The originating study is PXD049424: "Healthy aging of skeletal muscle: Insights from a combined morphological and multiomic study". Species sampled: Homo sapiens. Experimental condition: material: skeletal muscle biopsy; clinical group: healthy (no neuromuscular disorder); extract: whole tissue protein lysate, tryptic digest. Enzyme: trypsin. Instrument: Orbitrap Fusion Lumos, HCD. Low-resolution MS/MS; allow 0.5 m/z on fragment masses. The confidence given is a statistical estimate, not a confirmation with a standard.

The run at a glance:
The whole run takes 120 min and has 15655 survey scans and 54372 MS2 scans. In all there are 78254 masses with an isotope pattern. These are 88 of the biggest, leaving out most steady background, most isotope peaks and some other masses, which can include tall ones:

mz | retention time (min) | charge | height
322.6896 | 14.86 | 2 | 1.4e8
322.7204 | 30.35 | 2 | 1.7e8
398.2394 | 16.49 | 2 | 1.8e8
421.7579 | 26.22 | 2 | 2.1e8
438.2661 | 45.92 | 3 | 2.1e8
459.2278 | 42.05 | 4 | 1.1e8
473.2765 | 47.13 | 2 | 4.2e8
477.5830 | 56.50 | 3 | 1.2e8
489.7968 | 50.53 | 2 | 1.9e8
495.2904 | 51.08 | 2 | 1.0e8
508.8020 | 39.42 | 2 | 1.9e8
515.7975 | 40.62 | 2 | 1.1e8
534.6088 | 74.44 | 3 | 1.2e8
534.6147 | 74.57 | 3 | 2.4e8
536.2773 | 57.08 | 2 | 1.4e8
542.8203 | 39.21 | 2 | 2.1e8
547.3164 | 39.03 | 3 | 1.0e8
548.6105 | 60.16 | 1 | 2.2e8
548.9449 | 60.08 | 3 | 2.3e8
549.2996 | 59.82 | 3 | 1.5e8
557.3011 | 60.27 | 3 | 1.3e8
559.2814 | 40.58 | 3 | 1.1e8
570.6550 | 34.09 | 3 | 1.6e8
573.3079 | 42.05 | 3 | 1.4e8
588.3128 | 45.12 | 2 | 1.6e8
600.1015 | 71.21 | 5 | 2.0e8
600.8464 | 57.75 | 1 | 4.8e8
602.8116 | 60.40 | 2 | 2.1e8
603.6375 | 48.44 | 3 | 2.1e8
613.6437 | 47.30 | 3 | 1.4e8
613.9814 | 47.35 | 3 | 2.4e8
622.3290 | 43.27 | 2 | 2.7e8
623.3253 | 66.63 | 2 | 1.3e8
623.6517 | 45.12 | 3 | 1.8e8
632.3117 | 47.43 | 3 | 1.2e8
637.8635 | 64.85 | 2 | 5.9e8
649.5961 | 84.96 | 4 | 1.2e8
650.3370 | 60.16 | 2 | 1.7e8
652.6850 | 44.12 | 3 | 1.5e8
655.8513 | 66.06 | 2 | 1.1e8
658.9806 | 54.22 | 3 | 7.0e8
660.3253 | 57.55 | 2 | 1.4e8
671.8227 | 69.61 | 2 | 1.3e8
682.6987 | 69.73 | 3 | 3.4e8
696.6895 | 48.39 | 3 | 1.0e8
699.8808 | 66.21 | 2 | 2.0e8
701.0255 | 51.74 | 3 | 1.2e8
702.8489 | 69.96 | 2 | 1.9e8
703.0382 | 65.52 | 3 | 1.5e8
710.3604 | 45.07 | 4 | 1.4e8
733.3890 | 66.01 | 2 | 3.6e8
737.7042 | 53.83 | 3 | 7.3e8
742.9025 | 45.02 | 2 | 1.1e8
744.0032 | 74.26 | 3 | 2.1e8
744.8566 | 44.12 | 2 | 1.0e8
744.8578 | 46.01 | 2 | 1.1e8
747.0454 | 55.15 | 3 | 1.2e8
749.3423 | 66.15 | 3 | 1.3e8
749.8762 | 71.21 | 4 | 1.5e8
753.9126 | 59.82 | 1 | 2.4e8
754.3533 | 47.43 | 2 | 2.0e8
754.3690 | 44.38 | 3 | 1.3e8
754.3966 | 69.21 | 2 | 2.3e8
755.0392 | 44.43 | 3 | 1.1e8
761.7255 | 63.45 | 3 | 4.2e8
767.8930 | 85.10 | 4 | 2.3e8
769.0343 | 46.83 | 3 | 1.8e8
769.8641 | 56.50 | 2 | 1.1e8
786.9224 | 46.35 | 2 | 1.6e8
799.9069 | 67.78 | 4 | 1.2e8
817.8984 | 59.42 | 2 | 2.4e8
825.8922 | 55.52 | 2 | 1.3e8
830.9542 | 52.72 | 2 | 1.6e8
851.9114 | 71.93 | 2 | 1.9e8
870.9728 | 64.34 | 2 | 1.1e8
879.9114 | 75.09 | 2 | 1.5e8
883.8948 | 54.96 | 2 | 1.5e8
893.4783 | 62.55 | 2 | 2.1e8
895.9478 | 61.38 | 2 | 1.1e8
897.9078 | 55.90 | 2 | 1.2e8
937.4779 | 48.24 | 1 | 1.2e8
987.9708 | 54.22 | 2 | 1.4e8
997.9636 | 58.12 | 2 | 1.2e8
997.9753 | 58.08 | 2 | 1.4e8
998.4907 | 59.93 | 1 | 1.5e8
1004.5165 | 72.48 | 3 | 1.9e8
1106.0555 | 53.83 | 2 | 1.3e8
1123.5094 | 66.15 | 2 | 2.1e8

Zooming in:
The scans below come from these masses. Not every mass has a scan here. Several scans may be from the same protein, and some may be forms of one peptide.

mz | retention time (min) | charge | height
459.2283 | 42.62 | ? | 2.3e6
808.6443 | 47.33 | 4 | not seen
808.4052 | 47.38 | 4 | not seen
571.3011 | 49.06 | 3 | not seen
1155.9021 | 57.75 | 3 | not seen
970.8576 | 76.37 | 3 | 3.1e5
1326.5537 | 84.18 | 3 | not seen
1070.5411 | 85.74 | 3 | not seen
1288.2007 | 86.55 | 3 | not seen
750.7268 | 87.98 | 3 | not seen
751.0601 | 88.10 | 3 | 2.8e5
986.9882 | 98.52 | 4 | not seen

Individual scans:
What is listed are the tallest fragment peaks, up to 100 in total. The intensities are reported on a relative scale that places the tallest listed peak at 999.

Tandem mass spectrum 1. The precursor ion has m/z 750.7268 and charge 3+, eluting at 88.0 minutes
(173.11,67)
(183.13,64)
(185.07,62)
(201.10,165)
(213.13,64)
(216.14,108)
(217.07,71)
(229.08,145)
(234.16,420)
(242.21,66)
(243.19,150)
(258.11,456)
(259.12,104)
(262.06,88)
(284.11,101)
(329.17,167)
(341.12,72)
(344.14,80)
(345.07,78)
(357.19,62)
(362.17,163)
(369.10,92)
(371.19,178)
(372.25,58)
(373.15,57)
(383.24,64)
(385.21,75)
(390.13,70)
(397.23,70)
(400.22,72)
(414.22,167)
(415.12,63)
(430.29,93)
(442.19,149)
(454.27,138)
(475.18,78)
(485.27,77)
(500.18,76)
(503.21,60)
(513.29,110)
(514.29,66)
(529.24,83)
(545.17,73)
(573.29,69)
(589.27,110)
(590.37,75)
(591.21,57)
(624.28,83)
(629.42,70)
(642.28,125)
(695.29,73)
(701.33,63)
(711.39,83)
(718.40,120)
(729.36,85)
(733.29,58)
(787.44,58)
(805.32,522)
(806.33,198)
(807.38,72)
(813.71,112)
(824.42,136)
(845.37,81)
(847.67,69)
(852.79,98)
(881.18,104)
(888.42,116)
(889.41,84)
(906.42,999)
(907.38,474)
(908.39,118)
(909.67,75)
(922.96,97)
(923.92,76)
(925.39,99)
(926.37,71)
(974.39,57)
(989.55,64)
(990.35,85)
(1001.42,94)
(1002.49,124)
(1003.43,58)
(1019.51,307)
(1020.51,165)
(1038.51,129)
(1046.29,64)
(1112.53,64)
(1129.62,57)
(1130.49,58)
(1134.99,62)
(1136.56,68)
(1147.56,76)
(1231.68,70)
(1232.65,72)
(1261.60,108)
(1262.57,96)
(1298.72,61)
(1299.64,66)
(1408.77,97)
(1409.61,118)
Annotated peaks: 234.16 y2 +SK; 362.17 y3 +Q; 475.18 y4 +L; 589.27 y5 +N; 718.40 y6 +E; 805.32 y7 +S; 906.42 y8 +T; 1019.51 y9 +L; 1147.56 y10 +Q; 1261.60 y11 +N; 1408.77 y12 +F; 258.11 b3 +SGI; 371.19 b4 +L; 442.19 b5 +A; 513.29 b6 +A; 642.28 b7 +E; 729.36 b8 +S; 989.55 b10 +IF; 1231.68 b12 +NQ; 216.14 y2-18; 344.14 y3-18; 787.44 y7-18; 1001.42 y9-18; 1002.49 y9-17; 1130.49 y10-17; 624.28 b7-18; 711.39 b8-18; 824.42 b9-18; 414.22 a5; 485.27 a6; 888.42 b17^2 or y8-18; 372.25 b4 iso1; 806.33 y7 iso1; 907.38 y8 iso1; 1003.43 y9-17 iso1; 1020.51 y9 iso1; 1262.57 y11 iso1
Top candidate: SGILAAESIFNQLTSENLQSK
Estimated confidence: confident, 99%

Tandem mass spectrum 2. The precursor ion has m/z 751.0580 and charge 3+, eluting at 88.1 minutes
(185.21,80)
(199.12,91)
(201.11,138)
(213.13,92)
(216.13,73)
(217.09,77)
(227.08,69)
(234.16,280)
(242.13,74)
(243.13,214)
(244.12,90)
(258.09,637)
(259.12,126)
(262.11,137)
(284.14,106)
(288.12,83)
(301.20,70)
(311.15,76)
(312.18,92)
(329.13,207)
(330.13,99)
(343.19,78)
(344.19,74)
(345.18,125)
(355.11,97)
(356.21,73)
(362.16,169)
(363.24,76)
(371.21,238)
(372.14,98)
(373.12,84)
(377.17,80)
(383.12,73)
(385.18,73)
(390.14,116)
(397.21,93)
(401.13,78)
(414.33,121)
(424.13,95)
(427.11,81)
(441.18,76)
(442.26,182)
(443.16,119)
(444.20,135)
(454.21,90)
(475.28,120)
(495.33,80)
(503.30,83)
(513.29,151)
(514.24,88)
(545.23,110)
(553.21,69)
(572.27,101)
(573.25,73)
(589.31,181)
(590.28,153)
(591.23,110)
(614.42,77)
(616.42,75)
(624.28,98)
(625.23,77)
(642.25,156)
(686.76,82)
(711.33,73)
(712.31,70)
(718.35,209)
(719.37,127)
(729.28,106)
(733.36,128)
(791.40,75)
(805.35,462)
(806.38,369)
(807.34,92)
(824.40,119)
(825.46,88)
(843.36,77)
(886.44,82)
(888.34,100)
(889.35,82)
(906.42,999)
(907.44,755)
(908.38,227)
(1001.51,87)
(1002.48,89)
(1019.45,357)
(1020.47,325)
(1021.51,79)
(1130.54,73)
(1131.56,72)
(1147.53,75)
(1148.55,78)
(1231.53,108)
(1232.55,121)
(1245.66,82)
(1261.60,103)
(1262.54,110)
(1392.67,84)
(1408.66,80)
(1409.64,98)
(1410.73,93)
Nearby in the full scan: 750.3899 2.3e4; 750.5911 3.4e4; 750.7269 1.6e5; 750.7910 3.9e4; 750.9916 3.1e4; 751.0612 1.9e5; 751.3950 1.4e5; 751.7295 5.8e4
Relative to scan 1, the neutral mass is about 0.99 Da heavier. The peaks in common include that scan's b5, b6, b7, b8, b12, y2, y3 and y4.
Annotated peaks: 234.16 y2 +SK; 362.16 y3 +Q; 475.28 y4 +L; 590.28 y5 +N(+0.98); 719.37 y6 +E; 806.38 y7 +S; 907.44 y8 +T; 454.21 y8^2; 1020.47 y9 +L; 1148.55 y10 +Q; 1262.54 y11 +N; 1409.64 y12 +F; 805.35 y14^2 +SI; 258.09 b3 +SGI; 371.21 b4 +L; 442.26 b5 +A; 513.29 b6 +A; 642.25 b7 +E; 729.28 b8 +S; 1231.53 b12; 616.42 b12^2; 216.13 y2-18; 217.09 y2-17; 345.18 y3-17; 572.27 y5-18; 1002.48 y9-18; 1130.54 y10-18; 1392.67 y12-17; 624.28 b7-18; 711.33 b8-18; 824.40 b9-18; 343.19 a4; 614.42 a7; 495.33 b10^2 or b6-18; 807.34 y7 iso1; 908.38 y8 iso1; 1021.51 y9 iso1; 1410.73 y12 iso1
Top candidate: SGILAAESIFNQLTSEN(+0.98)LQSK
Estimated confidence: tentative, 55%
Close rivals: SGILAAESIFNQLTSENLQSK as its M+1 isotope - doubtful, 20%; SGILAAESIFNQ(+0.98)LTSENLQSK - doubtful, 10%

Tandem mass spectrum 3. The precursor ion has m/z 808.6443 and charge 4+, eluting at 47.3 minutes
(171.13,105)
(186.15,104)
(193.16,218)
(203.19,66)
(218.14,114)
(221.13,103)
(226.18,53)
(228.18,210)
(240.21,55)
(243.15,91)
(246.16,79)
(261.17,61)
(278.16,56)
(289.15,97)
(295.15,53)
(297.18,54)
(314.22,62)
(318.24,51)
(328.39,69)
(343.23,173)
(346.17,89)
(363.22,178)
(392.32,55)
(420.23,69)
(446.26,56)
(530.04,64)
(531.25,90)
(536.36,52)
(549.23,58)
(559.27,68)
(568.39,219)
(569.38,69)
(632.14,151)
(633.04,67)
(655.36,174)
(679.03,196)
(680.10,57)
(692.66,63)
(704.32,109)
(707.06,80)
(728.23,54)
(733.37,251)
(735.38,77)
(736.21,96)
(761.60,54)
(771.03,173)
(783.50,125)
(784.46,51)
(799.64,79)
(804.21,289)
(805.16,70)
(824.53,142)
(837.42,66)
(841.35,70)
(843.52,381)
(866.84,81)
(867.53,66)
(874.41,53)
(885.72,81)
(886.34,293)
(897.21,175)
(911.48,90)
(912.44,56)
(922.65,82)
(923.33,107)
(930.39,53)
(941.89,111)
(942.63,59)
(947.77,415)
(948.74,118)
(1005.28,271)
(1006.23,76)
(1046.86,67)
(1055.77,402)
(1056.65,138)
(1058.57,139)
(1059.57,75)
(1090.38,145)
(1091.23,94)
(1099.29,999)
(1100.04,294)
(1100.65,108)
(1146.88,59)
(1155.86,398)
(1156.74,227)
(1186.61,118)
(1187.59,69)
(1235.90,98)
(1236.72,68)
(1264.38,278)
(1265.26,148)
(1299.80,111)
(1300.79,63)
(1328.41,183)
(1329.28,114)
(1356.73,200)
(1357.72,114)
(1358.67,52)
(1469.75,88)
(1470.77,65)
Annotated peaks: 246.16 y2 +AR; 343.23 y3 +P; 568.39 y5 +PK; 655.36 y6 +S; 328.39 y6^2; 783.50 y7 +Q; 392.32 y7^2; 911.48 y8 +Q; 1058.57 y9 +F; 1186.61 y10 +Q; 1356.73 y12 +GL; 679.03 y12^2; 1469.75 y13 +L; 897.21 y16^2 +GEH; 632.14 y17^3 +T; 1005.28 y18^2 +D; 1055.77 y19^2 +T; 1099.29 y20^2 +S; 1155.86 y21^2 +L; 771.03 y21^3; 1235.90 y22^2 +C(+57.02); 1264.38 y23^2 +G; 843.52 y23^3; 866.84 y24^3 +A; 1328.41 y25^2 +G; 171.13 b2 +GI; 228.18 b3 +G; 704.32 b8; 559.27 b6-17; 363.22 a4; 420.23 a5; 733.37 a9 or y20^3; 947.77 y17^2 or y27^3; 1299.80 y11 or y24^2; 569.38 y5 iso1; 784.46 y7 iso1; 912.44 y8 iso1; 1059.57 y9 iso1; 1187.59 y10 iso1; 1357.72 y12 iso1; 1470.77 y13 iso1
Top candidate: GIGYGQGAGC(+57.02)LSTDTGEHLGLQFQQSPKPAR as its M+1 isotope
Estimated confidence: tentative, 55%
Close rivals: GIGYGQ(+0.98)GAGC(+57.02)LSTDTGEHLGLQFQQSPKPAR - doubtful, 15%; GIGYGQGAGC(+57.02)LSTDTGEHLGLQ(+0.98)FQQSPKPAR - doubtful, 5%

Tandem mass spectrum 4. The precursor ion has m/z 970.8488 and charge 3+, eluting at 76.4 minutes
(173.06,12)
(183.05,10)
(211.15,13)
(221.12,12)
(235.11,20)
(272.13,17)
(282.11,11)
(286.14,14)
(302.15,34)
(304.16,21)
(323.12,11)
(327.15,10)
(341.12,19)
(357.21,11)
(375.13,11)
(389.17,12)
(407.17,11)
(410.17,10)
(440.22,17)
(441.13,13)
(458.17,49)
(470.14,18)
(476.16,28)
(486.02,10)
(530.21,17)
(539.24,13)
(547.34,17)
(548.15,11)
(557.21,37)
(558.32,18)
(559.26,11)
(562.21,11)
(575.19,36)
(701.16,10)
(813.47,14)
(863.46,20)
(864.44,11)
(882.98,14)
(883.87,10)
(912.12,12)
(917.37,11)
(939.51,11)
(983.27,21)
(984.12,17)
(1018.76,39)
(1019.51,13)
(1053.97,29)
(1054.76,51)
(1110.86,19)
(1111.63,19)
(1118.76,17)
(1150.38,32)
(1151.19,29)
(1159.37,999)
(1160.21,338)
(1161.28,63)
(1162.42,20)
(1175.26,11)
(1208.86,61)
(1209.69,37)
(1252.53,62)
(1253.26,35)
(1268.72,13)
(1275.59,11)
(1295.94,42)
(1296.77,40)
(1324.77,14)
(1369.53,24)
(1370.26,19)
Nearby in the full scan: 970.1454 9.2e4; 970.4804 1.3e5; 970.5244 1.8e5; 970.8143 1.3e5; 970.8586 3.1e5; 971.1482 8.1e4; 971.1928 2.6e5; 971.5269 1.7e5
Annotated peaks: 1054.76 y21^2; 1159.37 y23^2 +PL; 1252.53 y25^2 +SV; 1369.53 y27^2 +FS; 302.15 b3-18; 476.16 b5-18; 575.19 b6-18
Top candidate: ATFSSVPLAASISAVSLEVAQPGPSN(+0.98)RPR
Estimated confidence: tentative, 50%
Close rivals: ATFSSVPLAASISAVSLEVAQPGPSNRPR as its M+1 isotope - doubtful, 10%; ATFSSVPLAASISAVSLEVAQ(+0.98)PGPSNRPR - doubtful, 10%

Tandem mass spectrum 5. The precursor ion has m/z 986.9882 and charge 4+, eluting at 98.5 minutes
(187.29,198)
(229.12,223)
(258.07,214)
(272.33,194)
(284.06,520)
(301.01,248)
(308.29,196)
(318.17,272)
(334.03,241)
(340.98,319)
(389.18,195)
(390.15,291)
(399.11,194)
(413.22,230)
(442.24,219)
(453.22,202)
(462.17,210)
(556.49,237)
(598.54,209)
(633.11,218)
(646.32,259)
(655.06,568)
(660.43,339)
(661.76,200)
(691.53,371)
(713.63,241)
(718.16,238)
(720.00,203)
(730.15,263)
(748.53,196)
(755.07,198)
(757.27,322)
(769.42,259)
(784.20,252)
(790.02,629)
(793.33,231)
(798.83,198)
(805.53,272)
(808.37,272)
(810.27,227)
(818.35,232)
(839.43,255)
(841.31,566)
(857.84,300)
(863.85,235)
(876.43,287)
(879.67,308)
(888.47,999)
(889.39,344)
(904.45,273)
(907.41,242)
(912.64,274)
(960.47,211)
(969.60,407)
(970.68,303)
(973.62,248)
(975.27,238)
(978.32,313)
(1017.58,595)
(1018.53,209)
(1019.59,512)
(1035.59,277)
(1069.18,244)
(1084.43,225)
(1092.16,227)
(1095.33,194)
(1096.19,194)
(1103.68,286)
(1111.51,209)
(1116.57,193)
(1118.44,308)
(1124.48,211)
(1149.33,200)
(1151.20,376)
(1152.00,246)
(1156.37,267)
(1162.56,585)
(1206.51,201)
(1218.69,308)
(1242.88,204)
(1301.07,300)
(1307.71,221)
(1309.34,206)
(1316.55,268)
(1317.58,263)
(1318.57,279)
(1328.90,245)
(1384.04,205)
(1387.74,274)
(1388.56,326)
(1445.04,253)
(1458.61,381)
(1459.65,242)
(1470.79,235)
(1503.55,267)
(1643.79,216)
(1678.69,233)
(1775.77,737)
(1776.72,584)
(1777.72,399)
Annotated peaks: 390.15 y4; 757.27 y7 +HDD; 904.45 y8 +F; 1017.58 y9 +L; 1116.57 y10 +V; 1316.55 y12 +AE; 1387.74 y13 +A; 1458.61 y14 +A; 1678.69 y16 +GY; 1775.77 y17 +P; 888.47 y17^2; 969.60 y18^2 +Y; 1019.59 y19^2 +V; 1084.43 y20^2 +E; 1218.69 y23^2 +LGV; 1318.57 y25^2 +EA; 879.67 y25^3; 308.29 b3 +LGH; 793.33 b7; 720.00 b13^2; 229.12 y2-17; 1162.56 b22^2 or y22^2; 1018.53 y9 iso1; 1317.58 y12 iso1; 1459.65 y14 iso1; 1776.72 y17 iso1
Top candidate: LGHLVSWMGEQAEALGVEVYPGYAAAEVLFHDDGSVK
Estimated confidence: confident, 99%

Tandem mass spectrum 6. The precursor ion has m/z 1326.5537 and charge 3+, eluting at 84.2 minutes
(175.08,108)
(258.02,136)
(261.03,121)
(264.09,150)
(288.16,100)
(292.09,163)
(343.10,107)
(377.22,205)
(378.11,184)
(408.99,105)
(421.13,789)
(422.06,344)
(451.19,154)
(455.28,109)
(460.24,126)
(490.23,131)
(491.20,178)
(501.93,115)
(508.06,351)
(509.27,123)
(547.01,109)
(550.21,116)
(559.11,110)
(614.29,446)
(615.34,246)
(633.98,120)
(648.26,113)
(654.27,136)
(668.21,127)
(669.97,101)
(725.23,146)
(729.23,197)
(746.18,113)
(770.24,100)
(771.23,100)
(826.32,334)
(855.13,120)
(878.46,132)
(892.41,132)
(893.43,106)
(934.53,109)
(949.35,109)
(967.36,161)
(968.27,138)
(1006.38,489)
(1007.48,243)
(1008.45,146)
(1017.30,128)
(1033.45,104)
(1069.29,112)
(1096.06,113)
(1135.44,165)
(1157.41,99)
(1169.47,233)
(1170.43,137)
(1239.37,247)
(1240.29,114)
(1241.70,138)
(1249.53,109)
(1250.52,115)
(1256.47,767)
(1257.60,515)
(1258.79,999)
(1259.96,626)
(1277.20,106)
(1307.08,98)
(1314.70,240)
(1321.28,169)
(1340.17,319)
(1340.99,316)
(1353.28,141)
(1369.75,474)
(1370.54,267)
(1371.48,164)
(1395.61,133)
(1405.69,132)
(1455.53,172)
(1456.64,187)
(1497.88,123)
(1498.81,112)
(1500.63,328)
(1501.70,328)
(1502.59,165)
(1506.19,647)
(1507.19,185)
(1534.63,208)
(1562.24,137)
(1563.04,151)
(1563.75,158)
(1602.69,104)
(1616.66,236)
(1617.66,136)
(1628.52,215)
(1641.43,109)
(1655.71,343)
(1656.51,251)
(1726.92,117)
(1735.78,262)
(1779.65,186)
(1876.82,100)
Annotated peaks: 175.08 y1 +R; 288.16 y2 +I; 451.19 y3 +Y; 614.29 y4 +Y; 729.23 y5 +D; 892.41 y6 +Y; 1616.66 y12; 1876.82 y14 +EM; 1258.79 y20^2; 1455.53 y23^2 +TEY; 1506.19 y24^2 +T; 1563.04 y25^2 +L; 1655.71 y26^2 +W; 1735.78 y27^2 +C(+57.02); 1779.65 y28^2 +S; 258.02 b2 +C(+57.02)P; 421.13 b3 +Y; 508.06 b4 +S; 668.21 b5 +C(+57.02); 967.36 b7 +WL; 1169.47 b9 +TT; 490.23 b4-18; 1395.61 b23-18^2; 1534.63 b25-18^2; 949.35 b7-18 or b15-18^2; 1239.37 b20^2 or y9-18; 1617.66 y12 iso1
Top candidate: C(+57.02)PYSC(+57.02)WLTTEYPGHYGEEMDMISYN(+0.98)YDYYIR
Estimated confidence: leaning, 80%

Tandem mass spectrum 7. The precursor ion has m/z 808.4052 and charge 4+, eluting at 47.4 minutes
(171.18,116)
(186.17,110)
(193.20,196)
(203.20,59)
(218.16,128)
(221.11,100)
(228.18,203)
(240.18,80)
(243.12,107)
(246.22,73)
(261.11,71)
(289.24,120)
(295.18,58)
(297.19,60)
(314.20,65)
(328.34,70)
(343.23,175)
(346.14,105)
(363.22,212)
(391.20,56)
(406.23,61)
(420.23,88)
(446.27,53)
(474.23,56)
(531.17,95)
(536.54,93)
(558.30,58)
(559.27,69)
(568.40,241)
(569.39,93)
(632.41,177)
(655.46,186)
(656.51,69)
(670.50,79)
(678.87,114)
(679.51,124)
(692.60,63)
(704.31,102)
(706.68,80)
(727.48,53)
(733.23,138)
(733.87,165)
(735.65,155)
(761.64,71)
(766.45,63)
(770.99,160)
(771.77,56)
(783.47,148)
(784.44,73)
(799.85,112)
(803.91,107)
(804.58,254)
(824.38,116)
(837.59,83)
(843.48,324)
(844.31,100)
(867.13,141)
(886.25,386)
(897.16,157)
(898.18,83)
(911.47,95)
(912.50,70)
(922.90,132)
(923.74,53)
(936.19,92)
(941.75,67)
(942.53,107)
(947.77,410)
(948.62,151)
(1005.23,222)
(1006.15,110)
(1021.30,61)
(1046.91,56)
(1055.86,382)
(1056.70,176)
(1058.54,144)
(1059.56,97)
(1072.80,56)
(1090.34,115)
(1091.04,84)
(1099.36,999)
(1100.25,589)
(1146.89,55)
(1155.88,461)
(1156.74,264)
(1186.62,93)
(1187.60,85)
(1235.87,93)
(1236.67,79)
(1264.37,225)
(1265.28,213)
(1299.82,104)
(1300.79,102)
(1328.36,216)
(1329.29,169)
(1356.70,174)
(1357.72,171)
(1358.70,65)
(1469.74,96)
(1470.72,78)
Annotated peaks: 246.22 y2 +AR; 343.23 y3 +P; 568.40 y5 +PK; 655.46 y6 +S; 328.34 y6^2; 783.47 y7 +Q; 911.47 y8 +Q; 1058.54 y9 +F; 1186.62 y10 +Q; 1356.70 y12 +GL; 678.87 y12^2; 1469.74 y13 +L; 735.65 y13^2; 897.16 y16^2 +GEH; 947.77 y17^2 +T; 1005.23 y18^2 +D; 1055.86 y19^2 +T; 1099.36 y20^2 +S; 1155.88 y21^2 +L; 770.99 y21^3; 1235.87 y22^2 +C(+57.02); 824.38 y22^3; 1264.37 y23^2 +G; 843.48 y23^3; 867.13 y24^3 +A; 1328.36 y25^2 +G; 886.25 y25^3; 171.18 b2 +GI; 228.18 b3 +G; 391.20 b4 +Y; 766.45 y7-17; 558.30 b6-18; 559.27 b6-17; 363.22 a4; 420.23 a5; 704.31 b8 or y19^3; 1299.82 y11 or y24^2; 569.39 y5 iso1; 656.51 y6 iso1; 784.44 y7 iso1; 912.50 y8 iso1; 1059.56 y9 iso1; 1187.60 y10 iso1; 1357.72 y12 iso1; 1470.72 y13 iso1
Top candidate: GIGYGQGAGC(+57.02)LSTDTGEHLGLQFQQSPKPAR
Estimated confidence: fairly confident, 90%

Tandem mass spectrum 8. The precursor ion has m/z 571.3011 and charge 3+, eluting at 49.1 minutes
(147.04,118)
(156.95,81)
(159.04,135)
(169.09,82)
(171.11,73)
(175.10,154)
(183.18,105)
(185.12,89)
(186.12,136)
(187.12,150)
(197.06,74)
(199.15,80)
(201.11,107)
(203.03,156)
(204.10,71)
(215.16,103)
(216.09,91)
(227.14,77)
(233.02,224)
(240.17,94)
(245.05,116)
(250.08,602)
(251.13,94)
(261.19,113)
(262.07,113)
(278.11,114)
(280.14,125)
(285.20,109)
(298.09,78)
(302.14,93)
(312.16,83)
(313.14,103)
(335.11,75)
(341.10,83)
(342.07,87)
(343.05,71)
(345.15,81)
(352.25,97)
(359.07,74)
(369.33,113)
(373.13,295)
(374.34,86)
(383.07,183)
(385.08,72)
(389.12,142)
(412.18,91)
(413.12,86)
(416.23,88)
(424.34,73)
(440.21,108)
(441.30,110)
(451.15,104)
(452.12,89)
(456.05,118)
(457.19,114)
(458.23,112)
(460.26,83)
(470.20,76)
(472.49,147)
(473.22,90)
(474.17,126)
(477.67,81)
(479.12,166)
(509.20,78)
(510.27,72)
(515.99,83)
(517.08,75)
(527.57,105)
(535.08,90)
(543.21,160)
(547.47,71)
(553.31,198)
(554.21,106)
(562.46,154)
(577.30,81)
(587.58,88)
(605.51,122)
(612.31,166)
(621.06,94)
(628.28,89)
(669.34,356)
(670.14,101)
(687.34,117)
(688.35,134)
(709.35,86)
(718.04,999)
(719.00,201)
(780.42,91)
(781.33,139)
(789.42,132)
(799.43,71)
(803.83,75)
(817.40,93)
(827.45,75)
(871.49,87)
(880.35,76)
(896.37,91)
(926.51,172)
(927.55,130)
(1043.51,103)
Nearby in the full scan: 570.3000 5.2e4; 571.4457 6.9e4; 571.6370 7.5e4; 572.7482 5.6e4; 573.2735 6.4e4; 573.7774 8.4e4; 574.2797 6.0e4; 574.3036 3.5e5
Annotated peaks: 175.10 y1 +R; 474.17 y4 +SVL; 688.35 y6 +TL; 789.42 y7 +T; 926.51 y8 +H; 621.06 y10^2 +WQ; 669.34 y11^2 +P; 718.04 y12^2 +P; 799.43 y13^2 +Y; 278.11 b2 +NY; 250.08 a2; 159.04 immonium W; 927.55 y8 iso1
Top candidate: NYPPWQHTTLSVLR
Estimated confidence: confident, 99%

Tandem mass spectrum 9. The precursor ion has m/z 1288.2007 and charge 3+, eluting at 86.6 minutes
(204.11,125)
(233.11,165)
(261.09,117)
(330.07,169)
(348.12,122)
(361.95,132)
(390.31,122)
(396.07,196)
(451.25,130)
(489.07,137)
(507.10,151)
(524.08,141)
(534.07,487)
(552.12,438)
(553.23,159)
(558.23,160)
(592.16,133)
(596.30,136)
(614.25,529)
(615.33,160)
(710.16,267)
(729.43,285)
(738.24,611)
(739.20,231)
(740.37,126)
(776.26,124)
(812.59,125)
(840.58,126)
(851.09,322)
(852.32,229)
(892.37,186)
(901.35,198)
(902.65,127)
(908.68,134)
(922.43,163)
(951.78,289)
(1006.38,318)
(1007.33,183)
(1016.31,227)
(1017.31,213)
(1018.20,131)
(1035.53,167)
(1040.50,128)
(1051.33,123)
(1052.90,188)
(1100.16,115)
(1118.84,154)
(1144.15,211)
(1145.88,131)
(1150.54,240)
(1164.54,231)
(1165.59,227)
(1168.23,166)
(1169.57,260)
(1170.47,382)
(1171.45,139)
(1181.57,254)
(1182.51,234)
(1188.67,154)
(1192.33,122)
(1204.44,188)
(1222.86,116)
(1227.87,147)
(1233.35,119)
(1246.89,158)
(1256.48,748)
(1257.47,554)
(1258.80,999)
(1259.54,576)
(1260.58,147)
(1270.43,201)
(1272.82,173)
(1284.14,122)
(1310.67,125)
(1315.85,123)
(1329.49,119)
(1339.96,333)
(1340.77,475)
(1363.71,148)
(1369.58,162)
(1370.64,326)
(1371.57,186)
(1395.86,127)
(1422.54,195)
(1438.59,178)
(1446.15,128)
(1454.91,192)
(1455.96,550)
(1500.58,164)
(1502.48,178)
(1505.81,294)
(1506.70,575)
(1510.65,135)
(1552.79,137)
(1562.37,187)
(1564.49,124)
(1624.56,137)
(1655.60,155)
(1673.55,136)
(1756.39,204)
Annotated peaks: 451.25 y3 +YIR; 614.25 y4 +Y; 729.43 y5 +D; 892.37 y6 +Y; 1006.38 y7 +N; 1169.57 y8 +Y; 1256.48 y9 +S; 1369.58 y10 +I; 1500.58 y11 +M; 1181.57 y18^2; 1258.80 y20^2 +PG; 1339.96 y21^2 +Y; 1454.91 y23^2 +TE; 1505.81 y24^2 +T; 1562.37 y25^2 +L; 1655.60 y26^2 +W; 901.35 b15^2; 596.30 y4-18; 1329.49 b11-18; 615.33 y4 iso1; 1007.33 y7 iso1; 1257.47 y9 iso1
Top candidate: CPYSCWLTTEYPGHYGEEMDMISYNYDYYIR
Estimated confidence: confident, 99%

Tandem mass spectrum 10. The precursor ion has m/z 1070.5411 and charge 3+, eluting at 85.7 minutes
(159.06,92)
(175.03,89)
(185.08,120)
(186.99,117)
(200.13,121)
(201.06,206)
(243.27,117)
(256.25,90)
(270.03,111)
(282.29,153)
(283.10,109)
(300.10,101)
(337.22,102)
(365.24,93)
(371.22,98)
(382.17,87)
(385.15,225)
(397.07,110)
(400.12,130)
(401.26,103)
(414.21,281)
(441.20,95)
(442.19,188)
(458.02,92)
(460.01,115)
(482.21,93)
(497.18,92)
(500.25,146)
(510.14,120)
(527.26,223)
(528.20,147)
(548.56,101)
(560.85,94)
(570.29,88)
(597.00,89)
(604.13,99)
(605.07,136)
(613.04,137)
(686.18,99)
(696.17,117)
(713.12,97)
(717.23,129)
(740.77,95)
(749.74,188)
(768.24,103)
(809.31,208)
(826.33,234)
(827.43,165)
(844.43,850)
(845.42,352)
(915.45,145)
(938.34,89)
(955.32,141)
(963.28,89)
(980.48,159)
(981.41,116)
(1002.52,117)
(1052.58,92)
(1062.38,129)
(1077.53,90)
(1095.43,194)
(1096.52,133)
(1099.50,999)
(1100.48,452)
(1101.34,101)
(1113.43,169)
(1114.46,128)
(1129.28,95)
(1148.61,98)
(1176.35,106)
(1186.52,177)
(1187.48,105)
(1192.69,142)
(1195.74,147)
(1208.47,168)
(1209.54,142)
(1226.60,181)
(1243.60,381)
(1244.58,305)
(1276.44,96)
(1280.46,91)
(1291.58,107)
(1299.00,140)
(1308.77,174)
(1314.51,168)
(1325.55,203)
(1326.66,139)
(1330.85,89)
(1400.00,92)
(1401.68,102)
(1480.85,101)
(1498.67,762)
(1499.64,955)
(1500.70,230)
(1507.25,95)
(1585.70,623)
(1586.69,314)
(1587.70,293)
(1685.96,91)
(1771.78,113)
Annotated peaks: 175.03 y1 +R; 385.15 y3 +PI; 844.43 y8; 915.45 y9 +A; 1002.52 y10 +S; 1099.50 y11 +P; 1186.52 y12 +S; 1243.60 y13 +G; 1314.51 y14 +A; 1401.68 y15 +S; 1498.67 y16 +P; 749.74 y16^2; 1585.70 y17 +S; 1771.78 y19 +SV; 1192.69 y25^2; 300.10 b3 +ANN; 414.21 b4 +N; 527.26 b5 +I; 826.33 b8 +DAL; 955.32 b9 +E; 1113.43 b11 +AS; 1226.60 b12 +I; 1325.55 b13 +V; 397.07 b4-17; 510.14 b5-17; 809.31 b8-17; 938.34 b9-17; 1095.43 b11-18 or b23-18^2; 845.42 y8 iso1; 1100.48 y11 iso1; 1114.46 b11 iso1; 1187.48 y12 iso1; 1244.58 y13 iso1; 1326.66 b13 iso1; 1586.69 y17 iso1
Top candidate: ANNNIDALEASIVISVSPSAGSPSAPGSSMPIR
Estimated confidence: confident, 99%

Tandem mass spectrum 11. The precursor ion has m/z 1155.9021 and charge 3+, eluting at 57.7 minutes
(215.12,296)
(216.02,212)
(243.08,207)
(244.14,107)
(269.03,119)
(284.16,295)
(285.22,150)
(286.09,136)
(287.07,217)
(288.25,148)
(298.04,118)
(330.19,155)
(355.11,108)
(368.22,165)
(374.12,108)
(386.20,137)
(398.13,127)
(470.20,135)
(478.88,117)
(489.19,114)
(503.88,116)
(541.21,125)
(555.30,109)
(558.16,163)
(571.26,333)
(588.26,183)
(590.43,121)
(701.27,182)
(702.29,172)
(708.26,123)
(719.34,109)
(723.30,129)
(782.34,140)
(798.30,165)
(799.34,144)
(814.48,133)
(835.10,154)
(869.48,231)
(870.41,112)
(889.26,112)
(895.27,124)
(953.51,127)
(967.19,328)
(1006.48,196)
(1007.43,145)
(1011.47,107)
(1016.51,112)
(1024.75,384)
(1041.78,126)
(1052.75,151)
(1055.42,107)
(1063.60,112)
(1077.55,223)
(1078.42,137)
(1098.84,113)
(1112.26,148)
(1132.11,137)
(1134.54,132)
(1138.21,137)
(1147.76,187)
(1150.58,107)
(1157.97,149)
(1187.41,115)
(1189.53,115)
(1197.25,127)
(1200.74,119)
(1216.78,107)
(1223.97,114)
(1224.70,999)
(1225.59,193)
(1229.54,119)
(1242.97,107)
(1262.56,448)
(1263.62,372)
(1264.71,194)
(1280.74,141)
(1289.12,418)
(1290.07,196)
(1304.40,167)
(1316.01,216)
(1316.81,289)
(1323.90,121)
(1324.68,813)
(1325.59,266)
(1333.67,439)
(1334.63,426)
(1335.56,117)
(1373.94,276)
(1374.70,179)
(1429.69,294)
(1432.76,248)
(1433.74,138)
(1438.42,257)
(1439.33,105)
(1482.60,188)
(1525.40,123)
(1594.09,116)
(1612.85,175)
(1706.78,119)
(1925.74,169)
Annotated peaks: 284.16 y2 +HK; 470.20 y3 +W; 571.26 y4 +T; 799.34 y6 +Q(+0.98)V; 870.41 y7 +A; 1007.43 y8 +H; 1263.62 y11 +GQA; 1433.74 y13 +VA; 1706.78 y15 +C(+57.02)L; 967.19 y17^2 +LN; 1024.75 y18^2 +D; 1132.11 y20^2 +TL; 1224.70 y22^2 +GQ; 1289.12 y23^2 +E; 1324.68 y24^2 +A; 1438.42 y26^2 +QV; 1525.40 y28^2 +SS; 243.08 b2 +IE; 330.19 b3 +S; 719.34 b7; 782.34 y6-17; 1189.53 y10-17; 701.27 b7-18; 814.48 b16-18^2; 215.12 a2; 1264.71 y11 iso1
Top candidate: IESSSSQVAEGQTLDLNC(+57.02)LVAGQAHAQ(+0.98)VTWHK
Estimated confidence: tentative, 45%
Close rivals: IESSSSQVAEGQTLDLNC(+57.02)LVAGQ(+0.98)AHAQVTWHK - tentative, 40%; IESSSSQVAEGQTLDLN(+0.98)C(+57.02)LVAGQAHAQVTWHK - doubtful, 5%

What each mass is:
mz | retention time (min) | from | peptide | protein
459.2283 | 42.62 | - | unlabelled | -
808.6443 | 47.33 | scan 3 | GIGYGQGAGC(+57.02)LSTDTGEHLGLQFQQSPKPAR as its M+1 isotope (uncertain) | CSRP3, if the peptide is right
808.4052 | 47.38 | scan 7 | GIGYGQGAGC(+57.02)LSTDTGEHLGLQFQQSPKPAR | CSRP3
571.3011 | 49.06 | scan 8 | NYPPWQHTTLSVLR | LARS1
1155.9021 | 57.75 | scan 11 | IESSSSQVAEGQTLDLNC(+57.02)LVAGQAHAQ(+0.98)VTWHK (site uncertain) | HSPG2
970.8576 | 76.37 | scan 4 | ATFSSVPLAASISAVSLEVAQPGPSN(+0.98)RPR (uncertain) | HSPG2, if the peptide is right
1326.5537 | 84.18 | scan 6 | C(+57.02)PYSC(+57.02)WLTTEYPGHYGEEMDMISYN(+0.98)YDYYIR (uncertain) | DPT, if the peptide is right
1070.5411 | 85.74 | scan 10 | ANNNIDALEASIVISVSPSAGSPSAPGSSMPIR | HSPG2
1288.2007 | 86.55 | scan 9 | CPYSCWLTTEYPGHYGEEMDMISYNYDYYIR | DPT
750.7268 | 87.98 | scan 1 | SGILAAESIFNQLTSENLQSK | ETFDH
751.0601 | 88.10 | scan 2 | SGILAAESIFNQLTSEN(+0.98)LQSK (modification uncertain) | ETFDH
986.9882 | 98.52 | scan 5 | LGHLVSWMGEQAEALGVEVYPGYAAAEVLFHDDGSVK | ETFDH

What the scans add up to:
- Scans 1, 2 and 5: 2 peptides of Electron transfer flavoprotein-ubiquinone oxidoreductase, mitochondrial (ETFDH, Q16134). These scans cover residues 176-212 and 406-426 of its 617 residues.
- Scans 10 and 11: 2 peptides of Basement membrane-specific heparan sulfate proteoglycan core protein (HSPG2, P98160). These scans cover residues 2441-2472 and 2698-2730 of its 4391 residues. Scan 4 may belong here too.